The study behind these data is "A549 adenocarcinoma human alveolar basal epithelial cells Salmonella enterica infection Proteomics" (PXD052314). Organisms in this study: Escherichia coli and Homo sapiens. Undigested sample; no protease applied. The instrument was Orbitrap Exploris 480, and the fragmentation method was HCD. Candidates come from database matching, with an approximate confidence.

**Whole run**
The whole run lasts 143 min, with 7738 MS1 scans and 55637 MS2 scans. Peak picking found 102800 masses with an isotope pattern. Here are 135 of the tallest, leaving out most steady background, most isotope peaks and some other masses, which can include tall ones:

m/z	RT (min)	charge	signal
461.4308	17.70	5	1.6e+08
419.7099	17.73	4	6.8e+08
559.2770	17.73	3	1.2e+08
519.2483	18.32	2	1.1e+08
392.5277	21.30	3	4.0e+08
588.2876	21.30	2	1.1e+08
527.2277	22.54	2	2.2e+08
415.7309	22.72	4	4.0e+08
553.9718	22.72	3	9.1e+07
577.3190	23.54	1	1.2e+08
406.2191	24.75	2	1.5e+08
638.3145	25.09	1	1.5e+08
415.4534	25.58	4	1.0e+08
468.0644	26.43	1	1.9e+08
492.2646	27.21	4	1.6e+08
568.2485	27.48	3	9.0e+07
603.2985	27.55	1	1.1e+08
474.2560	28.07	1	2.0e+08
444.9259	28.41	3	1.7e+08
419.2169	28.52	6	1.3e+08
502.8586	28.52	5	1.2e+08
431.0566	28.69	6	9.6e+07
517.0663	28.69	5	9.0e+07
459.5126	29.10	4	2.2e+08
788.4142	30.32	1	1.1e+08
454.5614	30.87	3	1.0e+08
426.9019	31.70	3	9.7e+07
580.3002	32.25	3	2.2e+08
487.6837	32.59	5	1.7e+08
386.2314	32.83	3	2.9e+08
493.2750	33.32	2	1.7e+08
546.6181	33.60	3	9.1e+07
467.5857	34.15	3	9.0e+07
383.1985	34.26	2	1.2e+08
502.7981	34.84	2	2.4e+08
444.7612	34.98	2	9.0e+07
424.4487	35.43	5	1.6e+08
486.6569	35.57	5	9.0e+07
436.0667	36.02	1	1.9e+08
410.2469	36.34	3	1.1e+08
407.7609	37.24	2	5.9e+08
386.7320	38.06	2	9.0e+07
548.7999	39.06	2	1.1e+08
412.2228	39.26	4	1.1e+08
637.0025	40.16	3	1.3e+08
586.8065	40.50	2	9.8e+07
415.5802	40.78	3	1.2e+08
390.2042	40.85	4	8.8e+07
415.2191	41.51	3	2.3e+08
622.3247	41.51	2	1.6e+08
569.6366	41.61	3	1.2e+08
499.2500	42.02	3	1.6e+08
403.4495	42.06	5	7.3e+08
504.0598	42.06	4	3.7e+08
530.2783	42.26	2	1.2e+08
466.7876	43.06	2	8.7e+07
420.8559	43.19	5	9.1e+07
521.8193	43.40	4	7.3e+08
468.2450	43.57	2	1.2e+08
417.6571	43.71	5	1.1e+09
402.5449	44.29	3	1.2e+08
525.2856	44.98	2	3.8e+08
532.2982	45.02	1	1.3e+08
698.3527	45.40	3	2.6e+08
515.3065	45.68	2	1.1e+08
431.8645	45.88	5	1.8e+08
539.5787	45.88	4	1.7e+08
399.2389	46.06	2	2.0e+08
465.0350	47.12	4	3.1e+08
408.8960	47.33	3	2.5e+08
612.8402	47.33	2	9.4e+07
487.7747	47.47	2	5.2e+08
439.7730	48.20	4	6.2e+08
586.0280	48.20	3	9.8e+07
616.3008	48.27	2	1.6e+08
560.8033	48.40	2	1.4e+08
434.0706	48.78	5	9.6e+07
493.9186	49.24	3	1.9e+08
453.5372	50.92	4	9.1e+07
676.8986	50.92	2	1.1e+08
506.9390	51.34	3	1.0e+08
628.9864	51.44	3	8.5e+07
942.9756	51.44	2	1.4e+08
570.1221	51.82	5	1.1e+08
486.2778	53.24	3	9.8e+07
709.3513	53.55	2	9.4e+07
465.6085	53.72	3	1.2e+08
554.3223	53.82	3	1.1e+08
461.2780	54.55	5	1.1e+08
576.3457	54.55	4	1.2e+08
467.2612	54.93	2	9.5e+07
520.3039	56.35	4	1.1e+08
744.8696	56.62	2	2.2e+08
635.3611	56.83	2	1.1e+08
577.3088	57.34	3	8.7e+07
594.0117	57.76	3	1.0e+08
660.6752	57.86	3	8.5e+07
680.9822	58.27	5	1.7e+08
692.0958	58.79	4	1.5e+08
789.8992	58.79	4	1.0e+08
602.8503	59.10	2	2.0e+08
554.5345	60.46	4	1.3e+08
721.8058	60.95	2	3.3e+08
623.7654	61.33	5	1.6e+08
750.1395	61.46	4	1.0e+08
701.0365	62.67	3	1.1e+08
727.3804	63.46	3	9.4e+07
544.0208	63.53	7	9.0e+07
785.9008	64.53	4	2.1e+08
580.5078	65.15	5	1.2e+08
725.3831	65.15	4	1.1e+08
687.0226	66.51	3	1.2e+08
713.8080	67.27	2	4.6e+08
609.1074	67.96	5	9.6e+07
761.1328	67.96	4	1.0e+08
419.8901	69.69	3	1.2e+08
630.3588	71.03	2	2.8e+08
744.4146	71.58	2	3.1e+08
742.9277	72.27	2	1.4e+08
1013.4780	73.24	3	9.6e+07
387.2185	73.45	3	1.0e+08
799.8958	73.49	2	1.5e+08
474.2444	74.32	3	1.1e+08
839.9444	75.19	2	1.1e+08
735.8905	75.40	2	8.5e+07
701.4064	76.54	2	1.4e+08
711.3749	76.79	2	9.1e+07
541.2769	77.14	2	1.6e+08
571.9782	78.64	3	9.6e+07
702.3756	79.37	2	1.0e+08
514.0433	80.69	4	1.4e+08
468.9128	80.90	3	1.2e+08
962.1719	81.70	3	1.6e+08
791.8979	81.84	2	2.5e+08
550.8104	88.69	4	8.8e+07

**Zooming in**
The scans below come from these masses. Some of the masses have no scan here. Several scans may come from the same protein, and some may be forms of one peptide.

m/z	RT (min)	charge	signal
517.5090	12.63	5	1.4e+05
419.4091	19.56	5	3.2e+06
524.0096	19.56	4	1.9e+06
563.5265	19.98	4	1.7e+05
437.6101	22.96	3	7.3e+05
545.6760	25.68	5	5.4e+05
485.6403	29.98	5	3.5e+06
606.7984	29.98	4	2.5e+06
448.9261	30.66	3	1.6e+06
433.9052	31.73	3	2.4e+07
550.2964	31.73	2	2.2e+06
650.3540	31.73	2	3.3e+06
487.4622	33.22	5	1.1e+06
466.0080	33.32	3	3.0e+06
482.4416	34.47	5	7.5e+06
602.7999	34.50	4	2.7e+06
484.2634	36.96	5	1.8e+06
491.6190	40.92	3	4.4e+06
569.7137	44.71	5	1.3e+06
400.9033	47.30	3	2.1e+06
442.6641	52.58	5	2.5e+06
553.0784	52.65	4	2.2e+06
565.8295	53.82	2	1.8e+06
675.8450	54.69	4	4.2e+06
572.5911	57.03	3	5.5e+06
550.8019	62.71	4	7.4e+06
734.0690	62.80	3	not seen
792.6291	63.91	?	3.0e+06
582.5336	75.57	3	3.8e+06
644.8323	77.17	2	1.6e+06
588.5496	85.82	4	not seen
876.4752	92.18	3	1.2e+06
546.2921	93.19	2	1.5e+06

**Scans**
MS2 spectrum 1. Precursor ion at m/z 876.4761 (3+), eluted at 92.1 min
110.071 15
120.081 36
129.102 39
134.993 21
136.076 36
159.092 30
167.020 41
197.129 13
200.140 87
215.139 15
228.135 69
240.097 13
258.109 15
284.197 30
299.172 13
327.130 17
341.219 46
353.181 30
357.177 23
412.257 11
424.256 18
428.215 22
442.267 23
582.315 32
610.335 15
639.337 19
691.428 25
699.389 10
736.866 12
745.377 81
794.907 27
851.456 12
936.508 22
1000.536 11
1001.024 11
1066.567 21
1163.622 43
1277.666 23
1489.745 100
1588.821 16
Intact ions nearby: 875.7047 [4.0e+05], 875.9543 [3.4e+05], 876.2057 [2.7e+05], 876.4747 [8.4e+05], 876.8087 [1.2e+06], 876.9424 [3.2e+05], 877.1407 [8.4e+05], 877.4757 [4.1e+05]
Ranked matches:
1. NLLTWQGLIVPDNPPYDKGAFRI | probable, 90%
From: Ubiquitin-conjugating enzyme E2 L3 (UBE2L3, P68036)
Ion assignments:
120.081  Imm-F
136.076  Imm-Y
159.092  Imm-W
197.129  VP internal
200.140  a(2)
215.139  LT internal
228.135  b(2)
284.197  GLI internal
299.172  QGL internal
327.130  PDN internal
341.219  b(3)
412.257  QGLI internal
424.256  b(4)-H2O
442.267  b(4)
582.315  y(10) 2+
610.335  b(5)-H2O
639.337  y(11) 2+
691.428  y(6)
736.866  y(13)-NH3 2+
745.377  y(13) 2+
794.907  y(14) 2+
851.456  y(15) 2+
936.508  y(17) 2+
1000.536  y(18) 2+
1066.567  y(9)
1163.622  y(10)
1277.666  y(11)
1489.745  y(13)
1588.821  y(14)

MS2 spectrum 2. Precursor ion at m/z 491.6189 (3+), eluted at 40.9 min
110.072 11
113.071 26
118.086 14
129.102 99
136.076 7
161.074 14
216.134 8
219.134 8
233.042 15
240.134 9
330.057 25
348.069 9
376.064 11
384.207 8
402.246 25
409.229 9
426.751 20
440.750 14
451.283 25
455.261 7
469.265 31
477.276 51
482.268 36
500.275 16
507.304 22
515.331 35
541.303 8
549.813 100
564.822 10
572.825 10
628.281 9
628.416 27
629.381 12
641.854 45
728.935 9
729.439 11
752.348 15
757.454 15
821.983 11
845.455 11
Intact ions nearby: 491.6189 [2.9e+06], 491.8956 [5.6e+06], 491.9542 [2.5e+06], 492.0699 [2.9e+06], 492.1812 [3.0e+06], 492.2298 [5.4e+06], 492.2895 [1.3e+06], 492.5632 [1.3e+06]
Ranked matches:
1. GSSKIDKELINRI | probable, 90%
From: Tryptophan--tRNA ligase, cytoplasmic (WARS1, P23381)
Ion assignments:
402.246  y(3)
455.261  b(5)-H2O
515.331  y(4)
628.416  y(5)
757.454  y(6)

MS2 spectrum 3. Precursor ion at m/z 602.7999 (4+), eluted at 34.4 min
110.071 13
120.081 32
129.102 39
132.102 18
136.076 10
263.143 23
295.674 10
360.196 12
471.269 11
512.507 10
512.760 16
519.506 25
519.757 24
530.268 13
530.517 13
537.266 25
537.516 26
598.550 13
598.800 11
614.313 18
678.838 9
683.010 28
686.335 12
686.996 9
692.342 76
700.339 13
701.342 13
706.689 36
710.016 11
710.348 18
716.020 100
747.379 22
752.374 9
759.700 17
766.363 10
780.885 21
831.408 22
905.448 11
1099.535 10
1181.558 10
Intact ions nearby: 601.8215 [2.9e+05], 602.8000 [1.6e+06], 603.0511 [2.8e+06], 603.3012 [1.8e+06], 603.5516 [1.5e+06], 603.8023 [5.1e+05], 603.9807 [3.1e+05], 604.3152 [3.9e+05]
Ranked matches:
1. RKGEFETGFEKGGQTREHAML | secure, 99%
From: Eukaryotic peptide chain release factor GTP-binding subunit ERF3A (GSPT1, P15170) (or a close relative)
Ion assignments:
110.071  Imm-H
120.081  Imm-F
132.102  y(1)
263.143  y(2)
471.269  b(4)
598.550  prec-NH3 4+
598.800  prec-NH3 4+ 13C
614.313  y(11) 2+
678.838  y(12) 2+
692.342  b(18) 3+
716.020  b(19) 3+
747.379  b(6)
752.374  y(13) 2+
759.700  b(20) 3+
780.885  y(14) 2+
831.408  y(15) 2+
905.448  b(8)
1099.535  y(10)
1181.558  b(10)

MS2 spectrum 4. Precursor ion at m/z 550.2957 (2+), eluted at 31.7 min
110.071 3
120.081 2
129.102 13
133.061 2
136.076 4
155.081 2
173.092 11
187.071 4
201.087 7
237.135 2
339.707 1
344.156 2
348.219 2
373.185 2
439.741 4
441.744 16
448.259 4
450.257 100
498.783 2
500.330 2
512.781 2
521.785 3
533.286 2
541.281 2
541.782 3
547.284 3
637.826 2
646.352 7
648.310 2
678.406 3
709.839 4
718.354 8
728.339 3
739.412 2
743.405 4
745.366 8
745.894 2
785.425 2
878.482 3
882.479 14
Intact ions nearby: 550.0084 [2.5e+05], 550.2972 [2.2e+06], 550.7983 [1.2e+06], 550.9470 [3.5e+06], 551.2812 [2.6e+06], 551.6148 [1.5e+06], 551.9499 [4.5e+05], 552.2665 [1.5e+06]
Ranked matches:
1. AEPRVSVREG | secure, 99%
From: Fatty acid synthase (FASN, P49327)
Ion assignments:
173.092  a(2)
187.071  y(2)-H2O
201.087  b(2)
344.156  y(3)-NH3
441.744  y(8)-NH3 2+
448.259  b(8) 2+
450.257  y(8) 2+
512.781  b(9) 2+
541.782  prec-NH3 2+
547.284  y(5)
646.352  y(6)
739.412  b(7)
785.425  y(7)-NH3
878.482  b(8)-NH3
882.479  y(8)-NH3

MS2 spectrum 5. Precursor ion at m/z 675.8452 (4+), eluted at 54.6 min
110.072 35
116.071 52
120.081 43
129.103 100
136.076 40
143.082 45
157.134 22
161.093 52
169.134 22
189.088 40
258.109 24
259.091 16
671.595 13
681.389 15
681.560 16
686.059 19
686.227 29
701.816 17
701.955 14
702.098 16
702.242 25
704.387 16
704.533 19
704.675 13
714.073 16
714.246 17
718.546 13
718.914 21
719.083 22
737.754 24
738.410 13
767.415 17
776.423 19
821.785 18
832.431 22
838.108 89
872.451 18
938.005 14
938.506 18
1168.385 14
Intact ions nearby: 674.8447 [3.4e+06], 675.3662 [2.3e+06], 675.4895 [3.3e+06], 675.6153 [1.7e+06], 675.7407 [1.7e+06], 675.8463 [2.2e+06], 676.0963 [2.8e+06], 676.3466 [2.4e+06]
Ranked matches:
1. STGEDAHKLIDFLKLKRNQQEDD | uncertain, 60%
2. another sequence or form | uncertain, 40%
From: Translation initiation factor eIF2 assembly protein (CDC123, O75794), if the peptide is right
Ion assignments:
110.072  Imm-H
120.081  Imm-F
161.093  a(2)
189.088  b(2)
671.595  prec-NH3 4+
767.415  y(12) 2+
838.108  y(21) 3+
872.451  y(14)-H2O 2+
938.005  y(15) 2+
938.506  y(15) 2+ 13C

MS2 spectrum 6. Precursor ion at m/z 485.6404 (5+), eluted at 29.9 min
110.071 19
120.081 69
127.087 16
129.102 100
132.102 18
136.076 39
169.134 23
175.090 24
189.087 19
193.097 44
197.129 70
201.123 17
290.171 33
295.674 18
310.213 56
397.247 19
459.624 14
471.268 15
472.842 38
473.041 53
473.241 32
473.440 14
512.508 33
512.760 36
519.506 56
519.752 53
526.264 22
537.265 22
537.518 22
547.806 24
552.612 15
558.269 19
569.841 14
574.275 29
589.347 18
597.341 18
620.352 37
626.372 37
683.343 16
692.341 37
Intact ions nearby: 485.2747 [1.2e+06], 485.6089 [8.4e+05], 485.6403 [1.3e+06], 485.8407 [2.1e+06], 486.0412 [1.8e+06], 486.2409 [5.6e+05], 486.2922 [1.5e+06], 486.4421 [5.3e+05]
Relative to scan 3, the neutral mass is about 16.00 Da heavier. Shared peaks include that scan's b(4), b(18) 3+ and y(1).
Ranked matches:
1. RKGEFETGFEKGGQTREHAM[+15.9949]L | probable, 90%
From: Eukaryotic peptide chain release factor GTP-binding subunit ERF3A (GSPT1, P15170) (or a close relative)
Ion assignments:
110.071  Imm-H
120.081  Imm-F
132.102  y(1)
471.268  b(4)
472.842  prec-CH4SO 5+
473.041  prec-CH4SO 5+ 13C
473.241  prec-CH4SO 5+ 13C2
473.440  prec-CH4SO 5+ 13C3
558.269  y(10) 2+
692.341  b(18) 3+

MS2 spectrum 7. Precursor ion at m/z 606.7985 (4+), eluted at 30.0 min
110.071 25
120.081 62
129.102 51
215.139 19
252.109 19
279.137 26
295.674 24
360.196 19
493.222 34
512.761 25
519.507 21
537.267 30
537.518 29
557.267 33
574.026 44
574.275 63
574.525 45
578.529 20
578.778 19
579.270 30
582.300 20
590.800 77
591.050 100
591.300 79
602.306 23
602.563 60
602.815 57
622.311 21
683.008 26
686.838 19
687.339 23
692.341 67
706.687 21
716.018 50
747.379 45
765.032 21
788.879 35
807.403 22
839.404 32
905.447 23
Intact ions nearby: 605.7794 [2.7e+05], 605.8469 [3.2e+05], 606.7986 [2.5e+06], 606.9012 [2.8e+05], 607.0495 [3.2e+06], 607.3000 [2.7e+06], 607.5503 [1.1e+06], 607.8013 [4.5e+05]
Against scan 3, the neutral mass is about 15.99 Da heavier. The peaks in common include that scan's b(6), b(8), b(18) 3+ and b(19) 3+. Moved by the same mass, divided by the ion's charge: scan 3's b(20) 3+ to 765.032, y(2) to 279.137, y(11) 2+ to 622.311, y(12) 2+ to 686.838, y(14) 2+ to 788.879.
Ranked matches:
1. RKGEFETGFEKGGQTREHAM[+15.9949]L | probable, 90%
From: Eukaryotic peptide chain release factor GTP-binding subunit ERF3A (GSPT1, P15170) (or a close relative)
Ion assignments:
110.071  Imm-H
120.081  Imm-F
215.139  y(2)-CH4SO
279.137  y(2)
590.800  prec-CH4SO 4+
591.050  prec-CH4SO 4+ 13C
591.300  prec-CH4SO 4+ 13C2
622.311  y(11) 2+
686.838  y(12) 2+
687.339  y(12) 2+ 13C
692.341  b(18) 3+
716.018  b(19) 3+
747.379  b(6)
765.032  b(20) 3+
788.879  y(14) 2+
807.403  y(15)-CH4SO 2+
839.404  y(15) 2+
905.447  b(8)

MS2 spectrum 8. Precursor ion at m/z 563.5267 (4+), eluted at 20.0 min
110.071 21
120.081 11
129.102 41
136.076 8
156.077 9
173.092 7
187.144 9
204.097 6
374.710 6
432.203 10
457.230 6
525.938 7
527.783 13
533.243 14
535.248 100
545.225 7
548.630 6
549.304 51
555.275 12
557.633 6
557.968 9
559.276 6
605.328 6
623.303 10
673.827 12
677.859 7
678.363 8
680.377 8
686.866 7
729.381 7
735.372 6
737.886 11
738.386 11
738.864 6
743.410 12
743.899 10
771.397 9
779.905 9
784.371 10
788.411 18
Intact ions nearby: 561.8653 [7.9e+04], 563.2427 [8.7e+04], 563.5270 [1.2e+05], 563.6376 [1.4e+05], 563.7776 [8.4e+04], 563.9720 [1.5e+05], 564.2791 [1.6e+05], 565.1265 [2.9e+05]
Ranked matches:
1. SARKGEFETGFEKGGQTREH | uncertain, 60%
2. another sequence or form | uncertain, 40%
From: Eukaryotic peptide chain release factor GTP-binding subunit ERF3A (GSPT1, P15170) (or a close relative), if the peptide is right
Ion assignments:
110.071  Imm-H
120.081  Imm-F
156.077  y(1)
559.276  prec-NH3 4+
623.303  y(11) 2+
673.827  y(12) 2+
784.371  y(7)

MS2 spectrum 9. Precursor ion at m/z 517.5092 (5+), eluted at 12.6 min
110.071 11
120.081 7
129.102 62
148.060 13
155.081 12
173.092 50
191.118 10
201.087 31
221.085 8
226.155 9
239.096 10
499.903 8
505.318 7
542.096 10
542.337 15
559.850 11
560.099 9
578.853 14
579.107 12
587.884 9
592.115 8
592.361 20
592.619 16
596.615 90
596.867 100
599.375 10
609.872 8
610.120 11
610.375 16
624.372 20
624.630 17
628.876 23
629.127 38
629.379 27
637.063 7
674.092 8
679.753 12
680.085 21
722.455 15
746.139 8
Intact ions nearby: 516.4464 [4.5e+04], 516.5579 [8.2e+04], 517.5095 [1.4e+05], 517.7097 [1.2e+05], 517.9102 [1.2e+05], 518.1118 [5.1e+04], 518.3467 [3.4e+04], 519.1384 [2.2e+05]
Ranked matches: no confident match

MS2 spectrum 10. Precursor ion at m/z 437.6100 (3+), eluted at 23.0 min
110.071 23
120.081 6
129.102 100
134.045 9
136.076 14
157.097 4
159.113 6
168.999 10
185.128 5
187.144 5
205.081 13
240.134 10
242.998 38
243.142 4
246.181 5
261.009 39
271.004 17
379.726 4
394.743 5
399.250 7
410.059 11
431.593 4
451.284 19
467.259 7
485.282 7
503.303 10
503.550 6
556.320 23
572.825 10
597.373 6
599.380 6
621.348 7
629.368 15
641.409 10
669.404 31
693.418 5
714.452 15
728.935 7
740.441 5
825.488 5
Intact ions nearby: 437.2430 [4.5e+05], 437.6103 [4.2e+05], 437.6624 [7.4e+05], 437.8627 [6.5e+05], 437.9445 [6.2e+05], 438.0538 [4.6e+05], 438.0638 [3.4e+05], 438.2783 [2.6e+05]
Ranked matches:
1. INKLQPGSVKKV | probable, 90%
From: Calponin-3 (CNN3, Q15417)
Ion assignments:
246.181  y(2)
597.373  b(5)
599.380  y(11) 2+
714.452  y(7)
825.488  y(8)-NH3

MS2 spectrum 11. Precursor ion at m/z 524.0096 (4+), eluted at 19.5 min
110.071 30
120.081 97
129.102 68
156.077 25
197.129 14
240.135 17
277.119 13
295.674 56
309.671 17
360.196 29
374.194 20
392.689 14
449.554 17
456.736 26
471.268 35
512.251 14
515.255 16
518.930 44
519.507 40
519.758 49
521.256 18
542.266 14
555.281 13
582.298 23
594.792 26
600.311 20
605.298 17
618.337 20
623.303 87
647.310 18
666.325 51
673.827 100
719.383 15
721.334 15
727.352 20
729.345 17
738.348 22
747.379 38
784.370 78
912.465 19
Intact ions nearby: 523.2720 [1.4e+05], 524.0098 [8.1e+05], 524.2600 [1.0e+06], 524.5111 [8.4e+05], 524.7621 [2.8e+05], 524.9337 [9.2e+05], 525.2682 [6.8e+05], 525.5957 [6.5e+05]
Against scan 3, this peptide measures about 315.16 Da lighter. Shared peaks include that scan's b(4) and b(6). Shifted by that mass, divided by the ion's charge: scan 3's y(10) to 784.370 (y(7) here), y(11) 2+ to 456.736 (y(8) 2+ here), y(12) 2+ to 521.256 (y(9) 2+ here), y(13) 2+ to 594.792 (y(10) 2+ here), y(14) 2+ to 623.303 (y(11) 2+ here).
Ranked matches:
1. RKGEFETGFEKGGQTREH | secure, 99%
From: Eukaryotic peptide chain release factor GTP-binding subunit ERF3A (GSPT1, P15170) (or a close relative)
Ion assignments:
110.071  Imm-H
120.081  Imm-F
156.077  y(1)
277.119  EF internal
309.671  b(5) 2+
374.194  b(6) 2+
392.689  y(7) 2+
449.554  y(12) 3+
456.736  y(8) 2+
471.268  b(4)
512.251  y(9)-H2O 2+
515.255  QTRE internal
519.507  prec-H2O 4+
519.758  prec-NH3 4+
521.256  y(9) 2+
542.266  y(4)
594.792  y(10) 2+
618.337  b(5)
623.303  y(11) 2+
673.827  y(12) 2+
719.383  a(6)
727.352  y(6)
729.345  y(13)-H2O 2+
738.348  y(13) 2+
747.379  b(6)
784.370  y(7)
912.465  y(8)

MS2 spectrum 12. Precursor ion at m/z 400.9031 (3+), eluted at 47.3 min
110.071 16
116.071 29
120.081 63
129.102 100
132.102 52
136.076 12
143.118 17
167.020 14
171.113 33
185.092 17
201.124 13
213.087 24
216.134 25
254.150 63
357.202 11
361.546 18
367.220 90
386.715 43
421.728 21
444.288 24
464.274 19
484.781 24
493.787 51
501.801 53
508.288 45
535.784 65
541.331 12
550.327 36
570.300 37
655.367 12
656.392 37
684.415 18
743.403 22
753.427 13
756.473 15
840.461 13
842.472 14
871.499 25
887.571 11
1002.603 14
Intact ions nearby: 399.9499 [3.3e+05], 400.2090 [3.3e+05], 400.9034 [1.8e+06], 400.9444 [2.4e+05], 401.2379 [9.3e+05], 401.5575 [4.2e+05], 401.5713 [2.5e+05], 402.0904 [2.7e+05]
Ranked matches: no reliable match

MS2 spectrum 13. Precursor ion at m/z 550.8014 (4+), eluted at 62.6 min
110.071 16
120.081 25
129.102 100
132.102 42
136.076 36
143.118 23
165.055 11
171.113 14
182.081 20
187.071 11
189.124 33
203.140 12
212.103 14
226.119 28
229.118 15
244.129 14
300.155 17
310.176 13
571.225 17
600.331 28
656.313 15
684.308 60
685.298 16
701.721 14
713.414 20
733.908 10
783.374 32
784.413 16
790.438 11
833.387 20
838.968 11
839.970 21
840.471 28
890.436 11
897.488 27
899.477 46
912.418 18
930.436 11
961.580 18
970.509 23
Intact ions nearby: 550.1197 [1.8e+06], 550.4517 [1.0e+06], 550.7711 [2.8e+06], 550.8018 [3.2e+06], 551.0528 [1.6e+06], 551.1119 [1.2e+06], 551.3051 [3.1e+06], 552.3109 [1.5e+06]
Ranked matches:
1. PNFNRSVDGPIRLPIVDKY | probable, 90%
From: Eukaryotic peptide chain release factor GTP-binding subunit ERF3A (GSPT1, P15170)
Ion assignments:
120.081  Imm-F
136.076  Imm-Y
182.081  y(1)
212.103  b(2)
310.176  y(2)
701.721  y(18) 3+
733.908  b(13) 2+
838.968  b(15) 2+
912.418  b(8)-H2O
930.436  b(8)

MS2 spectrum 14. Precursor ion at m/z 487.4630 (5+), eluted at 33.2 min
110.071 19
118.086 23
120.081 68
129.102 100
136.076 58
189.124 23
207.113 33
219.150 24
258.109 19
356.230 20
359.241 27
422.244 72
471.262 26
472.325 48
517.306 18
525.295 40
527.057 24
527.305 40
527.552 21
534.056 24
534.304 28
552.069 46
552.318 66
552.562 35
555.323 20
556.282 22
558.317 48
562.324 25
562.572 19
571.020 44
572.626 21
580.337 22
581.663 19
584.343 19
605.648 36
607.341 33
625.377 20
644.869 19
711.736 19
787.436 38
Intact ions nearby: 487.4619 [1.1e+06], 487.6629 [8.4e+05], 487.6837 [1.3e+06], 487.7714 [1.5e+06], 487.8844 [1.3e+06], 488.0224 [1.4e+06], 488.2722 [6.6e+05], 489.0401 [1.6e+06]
Ranked matches:
1. RAAEQYTPKAKYHGNVM[+15.9949]LLRA | probable, 90%
From: Fatty acid synthase (FASN, P49327)
Ion assignments:
110.071  Imm-H
136.076  Imm-Y
359.241  y(3)
472.325  y(4)
556.282  b(5)
572.626  b(15) 3+
605.648  b(16) 3+

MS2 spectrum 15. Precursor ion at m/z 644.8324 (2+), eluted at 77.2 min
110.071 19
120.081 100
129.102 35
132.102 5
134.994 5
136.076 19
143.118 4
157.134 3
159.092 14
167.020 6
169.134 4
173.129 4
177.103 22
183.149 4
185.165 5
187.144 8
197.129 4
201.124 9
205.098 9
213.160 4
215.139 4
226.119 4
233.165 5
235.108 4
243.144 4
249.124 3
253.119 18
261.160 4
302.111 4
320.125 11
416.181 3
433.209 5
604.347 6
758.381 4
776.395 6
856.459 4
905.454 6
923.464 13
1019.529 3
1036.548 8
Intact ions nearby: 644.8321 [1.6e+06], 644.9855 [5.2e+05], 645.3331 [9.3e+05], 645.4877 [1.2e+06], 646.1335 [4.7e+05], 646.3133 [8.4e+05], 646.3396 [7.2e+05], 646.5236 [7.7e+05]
Ranked matches:
1. GFDINKTFIFS | secure, 99%
From: Tryptophan--tRNA ligase, cytoplasmic (WARS1, P23381)
Ion assignments:
120.081  Imm-F
177.103  a(2)
205.098  b(2)
233.165  FI-CO internal
235.108  y(2)-H2O
243.144  NK internal
249.124  TF internal
253.119  y(2)
261.160  FI internal
302.111  b(3)-H2O
320.125  b(3)
433.209  b(4)
758.381  b(7)-H2O
776.395  b(7)
856.459  y(7)
905.454  b(8)-H2O
923.464  b(8)
1019.529  b(9)-NH3
1036.548  b(9)

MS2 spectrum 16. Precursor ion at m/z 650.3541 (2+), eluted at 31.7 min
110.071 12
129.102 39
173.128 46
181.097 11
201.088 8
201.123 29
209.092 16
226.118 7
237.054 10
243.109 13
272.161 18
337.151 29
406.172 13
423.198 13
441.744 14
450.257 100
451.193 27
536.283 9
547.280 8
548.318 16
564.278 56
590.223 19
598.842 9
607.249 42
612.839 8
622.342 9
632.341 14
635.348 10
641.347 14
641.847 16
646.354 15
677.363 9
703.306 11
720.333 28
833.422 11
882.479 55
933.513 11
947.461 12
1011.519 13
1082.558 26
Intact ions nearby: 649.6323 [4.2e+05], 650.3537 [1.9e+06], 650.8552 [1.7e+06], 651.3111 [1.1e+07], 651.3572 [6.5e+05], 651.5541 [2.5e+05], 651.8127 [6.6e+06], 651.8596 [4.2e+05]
Compared with scan 4, this peptide measures about 200.12 Da heavier. Shared peaks include that scan's y(5), y(6) and y(8) 2+. Moved by the same mass, divided by the ion's charge: scan 4's b(8) 2+ to 548.318 (b(10) 2+ here), b(9) 2+ to 612.839 (b(11) 2+ here).
Ranked matches:
1. SLAEPRVSVREG | secure, 99%
From: Fatty acid synthase (FASN, P49327)
Ion assignments:
173.128  a(2)
201.088  AE internal
201.123  b(2)
272.161  b(3)
441.744  y(8)-NH3 2+
450.257  y(8) 2+
547.280  y(5)
548.318  b(10) 2+
612.839  b(11) 2+
641.347  prec-H2O 2+
641.847  prec-NH3 2+
646.354  y(6)
882.479  y(8)-NH3
1011.519  y(9)-NH3
1082.558  y(10)-NH3
Likely also present: EPQNLIKQNCD (2+), giving y(2) 237.054, y(5) 607.249, y(6) 720.333, y(7) 833.422, y(8) 947.461

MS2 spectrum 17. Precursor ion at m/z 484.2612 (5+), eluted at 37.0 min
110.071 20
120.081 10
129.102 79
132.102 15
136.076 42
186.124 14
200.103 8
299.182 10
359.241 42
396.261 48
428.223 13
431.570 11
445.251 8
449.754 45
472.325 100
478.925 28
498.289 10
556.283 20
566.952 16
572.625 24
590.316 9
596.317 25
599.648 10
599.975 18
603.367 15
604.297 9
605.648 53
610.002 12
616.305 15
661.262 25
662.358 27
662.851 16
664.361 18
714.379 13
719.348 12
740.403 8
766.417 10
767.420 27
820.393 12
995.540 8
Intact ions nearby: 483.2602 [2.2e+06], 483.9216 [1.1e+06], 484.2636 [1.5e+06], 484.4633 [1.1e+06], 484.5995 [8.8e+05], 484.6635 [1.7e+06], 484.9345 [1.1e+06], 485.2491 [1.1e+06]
Compared with scan 14, this peptide measures about 16.01 Da lighter. Shared peaks include scan 14's b(5), b(15) 3+, b(16) 3+, y(3) and y(4).
Ranked matches:
1. RAAEQYTPKAKYHGNVMLLRA | probable, 90%
From: Fatty acid synthase (FASN, P49327)
Ion assignments:
110.071  Imm-H
136.076  Imm-Y
299.182  b(3)
359.241  y(3)
428.223  b(4)
472.325  y(4)
556.283  b(5)
572.625  b(15) 3+
603.367  y(5)
605.648  b(16) 3+
719.348  b(6)
820.393  b(7)
995.540  y(17) 2+

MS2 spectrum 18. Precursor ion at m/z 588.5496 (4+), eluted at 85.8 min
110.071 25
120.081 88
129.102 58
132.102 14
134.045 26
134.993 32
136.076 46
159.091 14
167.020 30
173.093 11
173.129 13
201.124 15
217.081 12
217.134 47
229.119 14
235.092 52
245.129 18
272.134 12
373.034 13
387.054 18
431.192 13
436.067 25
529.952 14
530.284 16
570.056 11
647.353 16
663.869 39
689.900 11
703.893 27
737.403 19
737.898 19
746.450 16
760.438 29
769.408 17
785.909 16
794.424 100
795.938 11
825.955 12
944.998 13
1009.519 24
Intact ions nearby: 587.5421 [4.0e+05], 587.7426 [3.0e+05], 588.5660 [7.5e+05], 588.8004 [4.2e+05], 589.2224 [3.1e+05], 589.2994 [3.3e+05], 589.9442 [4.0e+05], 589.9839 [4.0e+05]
Ranked matches:
1. RDSRGKVWLIDFNPFGEVTD | probable, 90%
From: Translation initiation factor eIF2 assembly protein (CDC123, O75794)
Ion assignments:
120.081  Imm-F
134.045  y(1)
159.091  Imm-W
173.129  VT-CO internal
201.124  VT internal
217.081  y(2)-H2O
217.134  PF-CO internal
229.119  ID internal
235.092  y(2)
245.129  PF internal
272.134  b(2)
431.192  PFGE internal
529.952  b(13) 3+
530.284  b(13) 3+ 13C
663.869  b(11) 2+
737.403  b(12) 2+
737.898  b(12) 2+ 13C
785.909  b(13)-NH3 2+
794.424  b(13) 2+
944.998  b(16) 2+
1009.519  b(17) 2+

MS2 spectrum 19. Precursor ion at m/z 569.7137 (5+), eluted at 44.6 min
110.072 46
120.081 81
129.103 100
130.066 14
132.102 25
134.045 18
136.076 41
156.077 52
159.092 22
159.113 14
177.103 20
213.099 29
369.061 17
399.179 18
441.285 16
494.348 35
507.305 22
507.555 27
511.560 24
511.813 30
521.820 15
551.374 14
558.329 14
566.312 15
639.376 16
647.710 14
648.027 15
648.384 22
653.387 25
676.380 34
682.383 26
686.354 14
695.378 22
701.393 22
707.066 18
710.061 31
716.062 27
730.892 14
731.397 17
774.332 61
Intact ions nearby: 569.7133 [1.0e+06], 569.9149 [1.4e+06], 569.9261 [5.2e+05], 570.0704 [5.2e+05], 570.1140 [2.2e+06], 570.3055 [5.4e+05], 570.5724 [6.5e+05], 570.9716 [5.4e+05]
Ranked matches:
1. KLTRKANILTNRYKQEIGFGNWGH | uncertain, 60%
2. another sequence or form | uncertain, 40%
From: Mid1-interacting protein 1 (MID1IP1, Q9NPA3), if the peptide is right
Ion assignments:
110.072  Imm-H
120.081  Imm-F
136.076  Imm-Y
156.077  y(1)
159.092  Imm-W
213.099  y(2)
399.179  y(3)
566.312  prec-NH3 5+
653.387  b(16) 3+
774.332  y(7)

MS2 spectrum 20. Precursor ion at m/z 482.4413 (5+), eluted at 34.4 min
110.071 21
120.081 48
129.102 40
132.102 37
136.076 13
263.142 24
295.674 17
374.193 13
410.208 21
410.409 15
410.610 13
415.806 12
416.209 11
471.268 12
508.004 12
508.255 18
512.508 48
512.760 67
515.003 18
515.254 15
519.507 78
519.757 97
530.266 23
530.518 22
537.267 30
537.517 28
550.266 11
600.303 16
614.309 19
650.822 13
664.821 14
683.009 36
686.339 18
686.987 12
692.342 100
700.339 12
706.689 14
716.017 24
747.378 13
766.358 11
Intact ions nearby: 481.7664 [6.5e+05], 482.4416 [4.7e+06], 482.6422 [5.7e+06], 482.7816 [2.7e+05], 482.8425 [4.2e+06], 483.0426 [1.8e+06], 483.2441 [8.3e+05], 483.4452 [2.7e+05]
Same neutral mass as scan 3, at another charge and at about the same time. Shared peaks include that scan's b(4), b(6), b(18) 3+, b(19) 3+, y(1) and y(2).
Ranked matches:
1. RKGEFETGFEKGGQTREHAML | probable, 90%
From: Eukaryotic peptide chain release factor GTP-binding subunit ERF3A (GSPT1, P15170) (or a close relative)
Ion assignments:
110.071  Imm-H
120.081  Imm-F
132.102  y(1)
263.142  y(2)
374.193  b(6) 2+
471.268  b(4)
515.254  QTRE internal
550.266  y(10) 2+
692.342  b(18) 3+
716.017  b(19) 3+
747.378  b(6)

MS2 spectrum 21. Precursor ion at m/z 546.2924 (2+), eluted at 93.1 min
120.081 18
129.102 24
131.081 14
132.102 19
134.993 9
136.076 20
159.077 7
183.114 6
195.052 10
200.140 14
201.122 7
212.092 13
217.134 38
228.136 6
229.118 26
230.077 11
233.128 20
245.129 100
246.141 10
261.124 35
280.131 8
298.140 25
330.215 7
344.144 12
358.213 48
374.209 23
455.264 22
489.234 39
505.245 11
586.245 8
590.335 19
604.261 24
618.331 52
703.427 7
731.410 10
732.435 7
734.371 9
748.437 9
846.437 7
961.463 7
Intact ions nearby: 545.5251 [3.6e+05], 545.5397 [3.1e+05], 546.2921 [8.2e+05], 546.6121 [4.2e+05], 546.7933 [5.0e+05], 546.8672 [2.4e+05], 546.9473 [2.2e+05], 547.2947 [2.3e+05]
Ranked matches:
1. PFIPYLDNL | secure, 99%
From: Eukaryotic peptide chain release factor GTP-binding subunit ERF3A (GSPT1, P15170) (or a close relative)
Ion assignments:
120.081  Imm-F
132.102  y(1)
136.076  Imm-Y
217.134  a(2)
228.136  y(2)-H2O
229.118  y(2)-NH3
230.077  DN internal
233.128  PY-CO internal
245.129  b(2)
246.141  y(2)
261.124  PY internal
330.215  a(3)
344.144  y(3)-NH3
358.213  b(3)
374.209  IPY internal
455.264  b(4)
489.234  PYLD internal
590.335  a(5)
618.331  b(5)
731.410  b(6)
734.371  y(6)
846.437  b(7)

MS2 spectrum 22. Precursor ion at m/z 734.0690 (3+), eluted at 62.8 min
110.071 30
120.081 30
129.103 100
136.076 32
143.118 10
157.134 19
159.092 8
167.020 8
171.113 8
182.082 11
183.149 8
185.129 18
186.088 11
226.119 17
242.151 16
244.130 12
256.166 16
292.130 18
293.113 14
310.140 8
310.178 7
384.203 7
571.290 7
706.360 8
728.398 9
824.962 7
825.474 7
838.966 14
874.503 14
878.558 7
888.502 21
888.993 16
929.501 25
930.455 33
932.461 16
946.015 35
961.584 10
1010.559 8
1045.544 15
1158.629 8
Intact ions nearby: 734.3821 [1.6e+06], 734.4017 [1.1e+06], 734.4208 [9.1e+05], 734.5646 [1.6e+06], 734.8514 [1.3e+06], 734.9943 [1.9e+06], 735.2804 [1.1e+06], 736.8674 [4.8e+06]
Same neutral mass as scan 13, in a different charge state and at about the same time. Shared peaks include scan 13's b(15) 2+, y(1) and y(2).
Ranked matches:
1. PNFNRSVDGPIRLPIVDKY | probable, 90%
From: Eukaryotic peptide chain release factor GTP-binding subunit ERF3A (GSPT1, P15170)
Ion assignments:
120.081  Imm-F
136.076  Imm-Y
182.082  y(1)
310.178  y(2)
728.398  prec-NH3 3+
838.966  b(15) 2+
888.502  b(16) 2+
946.015  b(17) 2+

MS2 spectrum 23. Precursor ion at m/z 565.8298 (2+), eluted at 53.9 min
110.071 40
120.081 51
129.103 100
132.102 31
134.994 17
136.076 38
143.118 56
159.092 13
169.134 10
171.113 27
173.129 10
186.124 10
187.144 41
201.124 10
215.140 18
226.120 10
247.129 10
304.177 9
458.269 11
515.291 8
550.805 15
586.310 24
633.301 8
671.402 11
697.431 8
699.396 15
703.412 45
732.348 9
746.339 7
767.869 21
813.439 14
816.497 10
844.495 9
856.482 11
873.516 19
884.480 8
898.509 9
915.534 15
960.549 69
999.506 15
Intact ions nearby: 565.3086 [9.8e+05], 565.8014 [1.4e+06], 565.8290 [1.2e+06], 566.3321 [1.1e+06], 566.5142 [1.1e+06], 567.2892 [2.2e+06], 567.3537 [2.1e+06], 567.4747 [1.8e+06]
Ranked matches:
1. AVSGLGSRGLTL | secure, 99%
From: Interferon regulatory factor 2-binding protein 1 (IRF2BP1, Q8IU81)
Ion assignments:
132.102  y(1)
143.118  a(2)
171.113  b(2)
215.140  y(2)-H2O
703.412  y(7)
816.497  y(8)
873.516  y(9)
898.509  b(10)
960.549  y(10)

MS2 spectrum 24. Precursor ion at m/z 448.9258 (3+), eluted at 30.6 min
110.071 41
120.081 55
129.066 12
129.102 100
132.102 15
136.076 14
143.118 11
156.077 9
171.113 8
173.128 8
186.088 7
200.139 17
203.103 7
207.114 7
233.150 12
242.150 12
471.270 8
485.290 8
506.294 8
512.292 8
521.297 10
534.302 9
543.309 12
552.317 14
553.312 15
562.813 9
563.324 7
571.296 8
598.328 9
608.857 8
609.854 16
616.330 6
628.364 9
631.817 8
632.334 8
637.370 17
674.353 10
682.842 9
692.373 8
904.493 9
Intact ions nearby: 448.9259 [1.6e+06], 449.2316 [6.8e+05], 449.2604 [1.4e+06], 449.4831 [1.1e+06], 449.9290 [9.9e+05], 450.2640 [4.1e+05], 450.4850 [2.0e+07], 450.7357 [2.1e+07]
Ranked matches:
1. AGLAKTKGFHTTI | secure, 98%
From: Calponin-3 (CNN3, Q15417)
Ion assignments:
110.071  Imm-H
120.081  Imm-F
129.066  b(2)
132.102  y(1)
143.118  GL-CO internal
171.113  GL internal
200.139  AK internal
203.103  TT internal
233.150  y(2)
242.150  b(3)
506.294  b(10) 2+
543.309  y(10)-H2O 2+
552.317  y(10) 2+
598.328  b(12)-H2O 2+
608.857  y(11) 2+
628.364  y(12)-H2O 2+
637.370  y(12) 2+
904.493  y(8)

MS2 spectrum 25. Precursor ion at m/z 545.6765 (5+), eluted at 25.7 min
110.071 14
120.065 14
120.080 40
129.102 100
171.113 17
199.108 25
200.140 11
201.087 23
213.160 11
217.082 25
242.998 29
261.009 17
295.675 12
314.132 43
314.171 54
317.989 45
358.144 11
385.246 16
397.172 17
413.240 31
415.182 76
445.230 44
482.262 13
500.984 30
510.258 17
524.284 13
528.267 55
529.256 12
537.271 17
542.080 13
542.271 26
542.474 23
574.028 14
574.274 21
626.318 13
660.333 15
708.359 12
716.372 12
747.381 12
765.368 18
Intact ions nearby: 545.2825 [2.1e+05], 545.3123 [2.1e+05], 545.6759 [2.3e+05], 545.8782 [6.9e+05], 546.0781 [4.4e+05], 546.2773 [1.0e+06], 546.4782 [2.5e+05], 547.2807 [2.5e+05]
Ranked matches:
1. RKGEFETGFEKGGQTREHAM[+15.9949]LAKT | uncertain, 60%
2. another sequence or form | uncertain, 40%
From: Eukaryotic peptide chain release factor GTP-binding subunit ERF3A (GSPT1, P15170) (or a close relative), if the peptide is right
Ion assignments:
110.071  Imm-H
120.065  y(1)
120.080  Imm-F
528.267  y(9)-NH3 2+
542.080  prec-H2O 5+
542.271  prec-NH3 5+
542.474  prec-NH3 5+ 13C
626.318  y(17) 3+
708.359  y(13) 2+
747.381  b(6)

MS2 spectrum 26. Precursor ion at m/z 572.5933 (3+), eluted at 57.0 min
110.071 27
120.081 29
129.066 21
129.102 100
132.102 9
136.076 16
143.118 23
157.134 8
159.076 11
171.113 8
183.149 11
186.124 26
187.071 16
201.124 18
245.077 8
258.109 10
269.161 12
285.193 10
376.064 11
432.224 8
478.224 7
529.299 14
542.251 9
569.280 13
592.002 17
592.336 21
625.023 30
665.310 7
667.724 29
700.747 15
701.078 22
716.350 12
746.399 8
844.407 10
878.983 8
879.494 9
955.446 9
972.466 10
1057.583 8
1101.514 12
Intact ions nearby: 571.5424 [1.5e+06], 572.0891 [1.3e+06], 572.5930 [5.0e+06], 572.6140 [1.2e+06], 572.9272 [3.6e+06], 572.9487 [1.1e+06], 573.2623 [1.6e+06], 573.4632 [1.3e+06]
Ranked matches:
1. AGEEDLEQQFHYHL | secure, 99%
From: Mid1-interacting protein 1 (MID1IP1, Q9NPA3)
Ion assignments:
110.071  Imm-H
120.081  Imm-F
129.066  b(2)
132.102  y(1)
136.076  Imm-Y
258.109  b(3)
269.161  y(2)
432.224  y(3)
478.224  y(7)-NH3 2+
542.251  y(8)-H2O 2+
569.280  y(4)
665.310  y(10) 2+
716.350  y(5)
844.407  y(6)
955.446  y(7)-NH3
972.466  y(7)
1101.514  y(8)

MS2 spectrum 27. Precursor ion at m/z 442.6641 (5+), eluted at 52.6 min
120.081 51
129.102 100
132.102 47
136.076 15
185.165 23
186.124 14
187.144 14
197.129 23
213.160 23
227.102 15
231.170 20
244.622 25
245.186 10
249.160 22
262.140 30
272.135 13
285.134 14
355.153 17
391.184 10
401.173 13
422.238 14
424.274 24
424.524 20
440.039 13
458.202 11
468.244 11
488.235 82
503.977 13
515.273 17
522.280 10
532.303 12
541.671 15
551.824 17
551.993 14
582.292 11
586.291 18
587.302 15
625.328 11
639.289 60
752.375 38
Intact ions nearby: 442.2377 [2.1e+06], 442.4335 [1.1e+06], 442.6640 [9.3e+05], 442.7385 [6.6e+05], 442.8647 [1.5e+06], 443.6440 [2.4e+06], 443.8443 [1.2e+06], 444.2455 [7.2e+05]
Ranked matches:
1. RDEGKTIAIGKVLKLVPEKD | probable, 90%
From: Eukaryotic peptide chain release factor GTP-binding subunit ERF3A (GSPT1, P15170) (or a close relative)
Ion assignments:
244.622  y(4) 2+
262.140  y(2)
272.135  b(2)
285.134  b(5)-NH3 2+
391.184  y(3)
401.173  b(3)
458.202  b(4)
488.235  y(4)
503.977  b(14) 3+
541.671  b(15) 3+
586.291  b(5)
587.302  y(5)

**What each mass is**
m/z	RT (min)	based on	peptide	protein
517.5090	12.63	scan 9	unlabelled	-
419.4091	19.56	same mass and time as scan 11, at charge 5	RKGEFETGFEKGGQTREH	GSPT1 (or a close relative)
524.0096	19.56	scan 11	RKGEFETGFEKGGQTREH	GSPT1 (or a close relative)
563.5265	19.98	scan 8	SARKGEFETGFEKGGQTREH (uncertain)	GSPT1 (or a close relative), if the peptide is right
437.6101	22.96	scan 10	INKLQPGSVKKV	CNN3
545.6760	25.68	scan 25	RKGEFETGFEKGGQTREHAM[+15.9949]LAKT (uncertain)	GSPT1 (or a close relative), if the peptide is right
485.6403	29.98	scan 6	RKGEFETGFEKGGQTREHAM[+15.9949]L	GSPT1 (or a close relative)
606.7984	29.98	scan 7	RKGEFETGFEKGGQTREHAM[+15.9949]L	GSPT1 (or a close relative)
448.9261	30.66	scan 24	AGLAKTKGFHTTI	CNN3
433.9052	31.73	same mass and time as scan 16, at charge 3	SLAEPRVSVREG	FASN
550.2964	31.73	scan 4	AEPRVSVREG	FASN
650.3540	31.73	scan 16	SLAEPRVSVREG	FASN
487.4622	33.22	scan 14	RAAEQYTPKAKYHGNVM[+15.9949]LLRA	FASN
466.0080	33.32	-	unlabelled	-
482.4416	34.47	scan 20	RKGEFETGFEKGGQTREHAML	GSPT1 (or a close relative)
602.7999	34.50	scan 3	RKGEFETGFEKGGQTREHAML	GSPT1 (or a close relative)
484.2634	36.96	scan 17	RAAEQYTPKAKYHGNVMLLRA	FASN
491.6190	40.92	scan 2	GSSKIDKELINRI	WARS1
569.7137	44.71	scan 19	KLTRKANILTNRYKQEIGFGNWGH (uncertain)	MID1IP1, if the peptide is right
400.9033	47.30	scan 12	unlabelled	-
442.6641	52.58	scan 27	RDEGKTIAIGKVLKLVPEKD	GSPT1 (or a close relative)
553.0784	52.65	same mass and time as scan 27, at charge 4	RDEGKTIAIGKVLKLVPEKD	GSPT1 (or a close relative)
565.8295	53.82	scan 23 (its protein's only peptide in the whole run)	AVSGLGSRGLTL	IRF2BP1 (rests on one peptide)
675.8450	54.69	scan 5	STGEDAHKLIDFLKLKRNQQEDD (uncertain)	CDC123, if the peptide is right
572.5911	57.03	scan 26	AGEEDLEQQFHYHL	MID1IP1
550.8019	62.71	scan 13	PNFNRSVDGPIRLPIVDKY	GSPT1
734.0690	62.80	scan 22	PNFNRSVDGPIRLPIVDKY	GSPT1
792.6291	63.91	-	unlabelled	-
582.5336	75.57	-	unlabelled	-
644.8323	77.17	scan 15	GFDINKTFIFS	WARS1
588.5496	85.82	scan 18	RDSRGKVWLIDFNPFGEVTD	CDC123
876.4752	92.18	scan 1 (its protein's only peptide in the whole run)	NLLTWQGLIVPDNPPYDKGAFRI	UBE2L3 (rests on one peptide)
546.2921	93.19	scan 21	PFIPYLDNL	GSPT1 (or a close relative)

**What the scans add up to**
- Scans 2 and 15: 2 peptides of Tryptophan--tRNA ligase, cytoplasmic (WARS1, P23381). These scans cover residues 108-120 and 226-236 of its 471 residues.
- Scans 3, 6, 7, 11, 13, 20, 21, 22 and 27: 5 peptides of Eukaryotic peptide chain release factor GTP-binding subunit ERF3A (GSPT1, P15170). These scans cover residues 186-206, 283-310 and 480-499 of its 499 residues. 4 of the peptides could also come from a close relative. Scans 8 and 25 may belong here too.
- Scans 4, 14, 16 and 17: 3 peptides of Fatty acid synthase (FASN, P49327). These scans cover residues 2428-2448 and 2500-2511 of its 2511 residues.
- Scans 10 and 24: 2 peptides of Calponin-3 (CNN3, Q15417). These scans cover residues 62-73 and 126-138 of its 329 residues.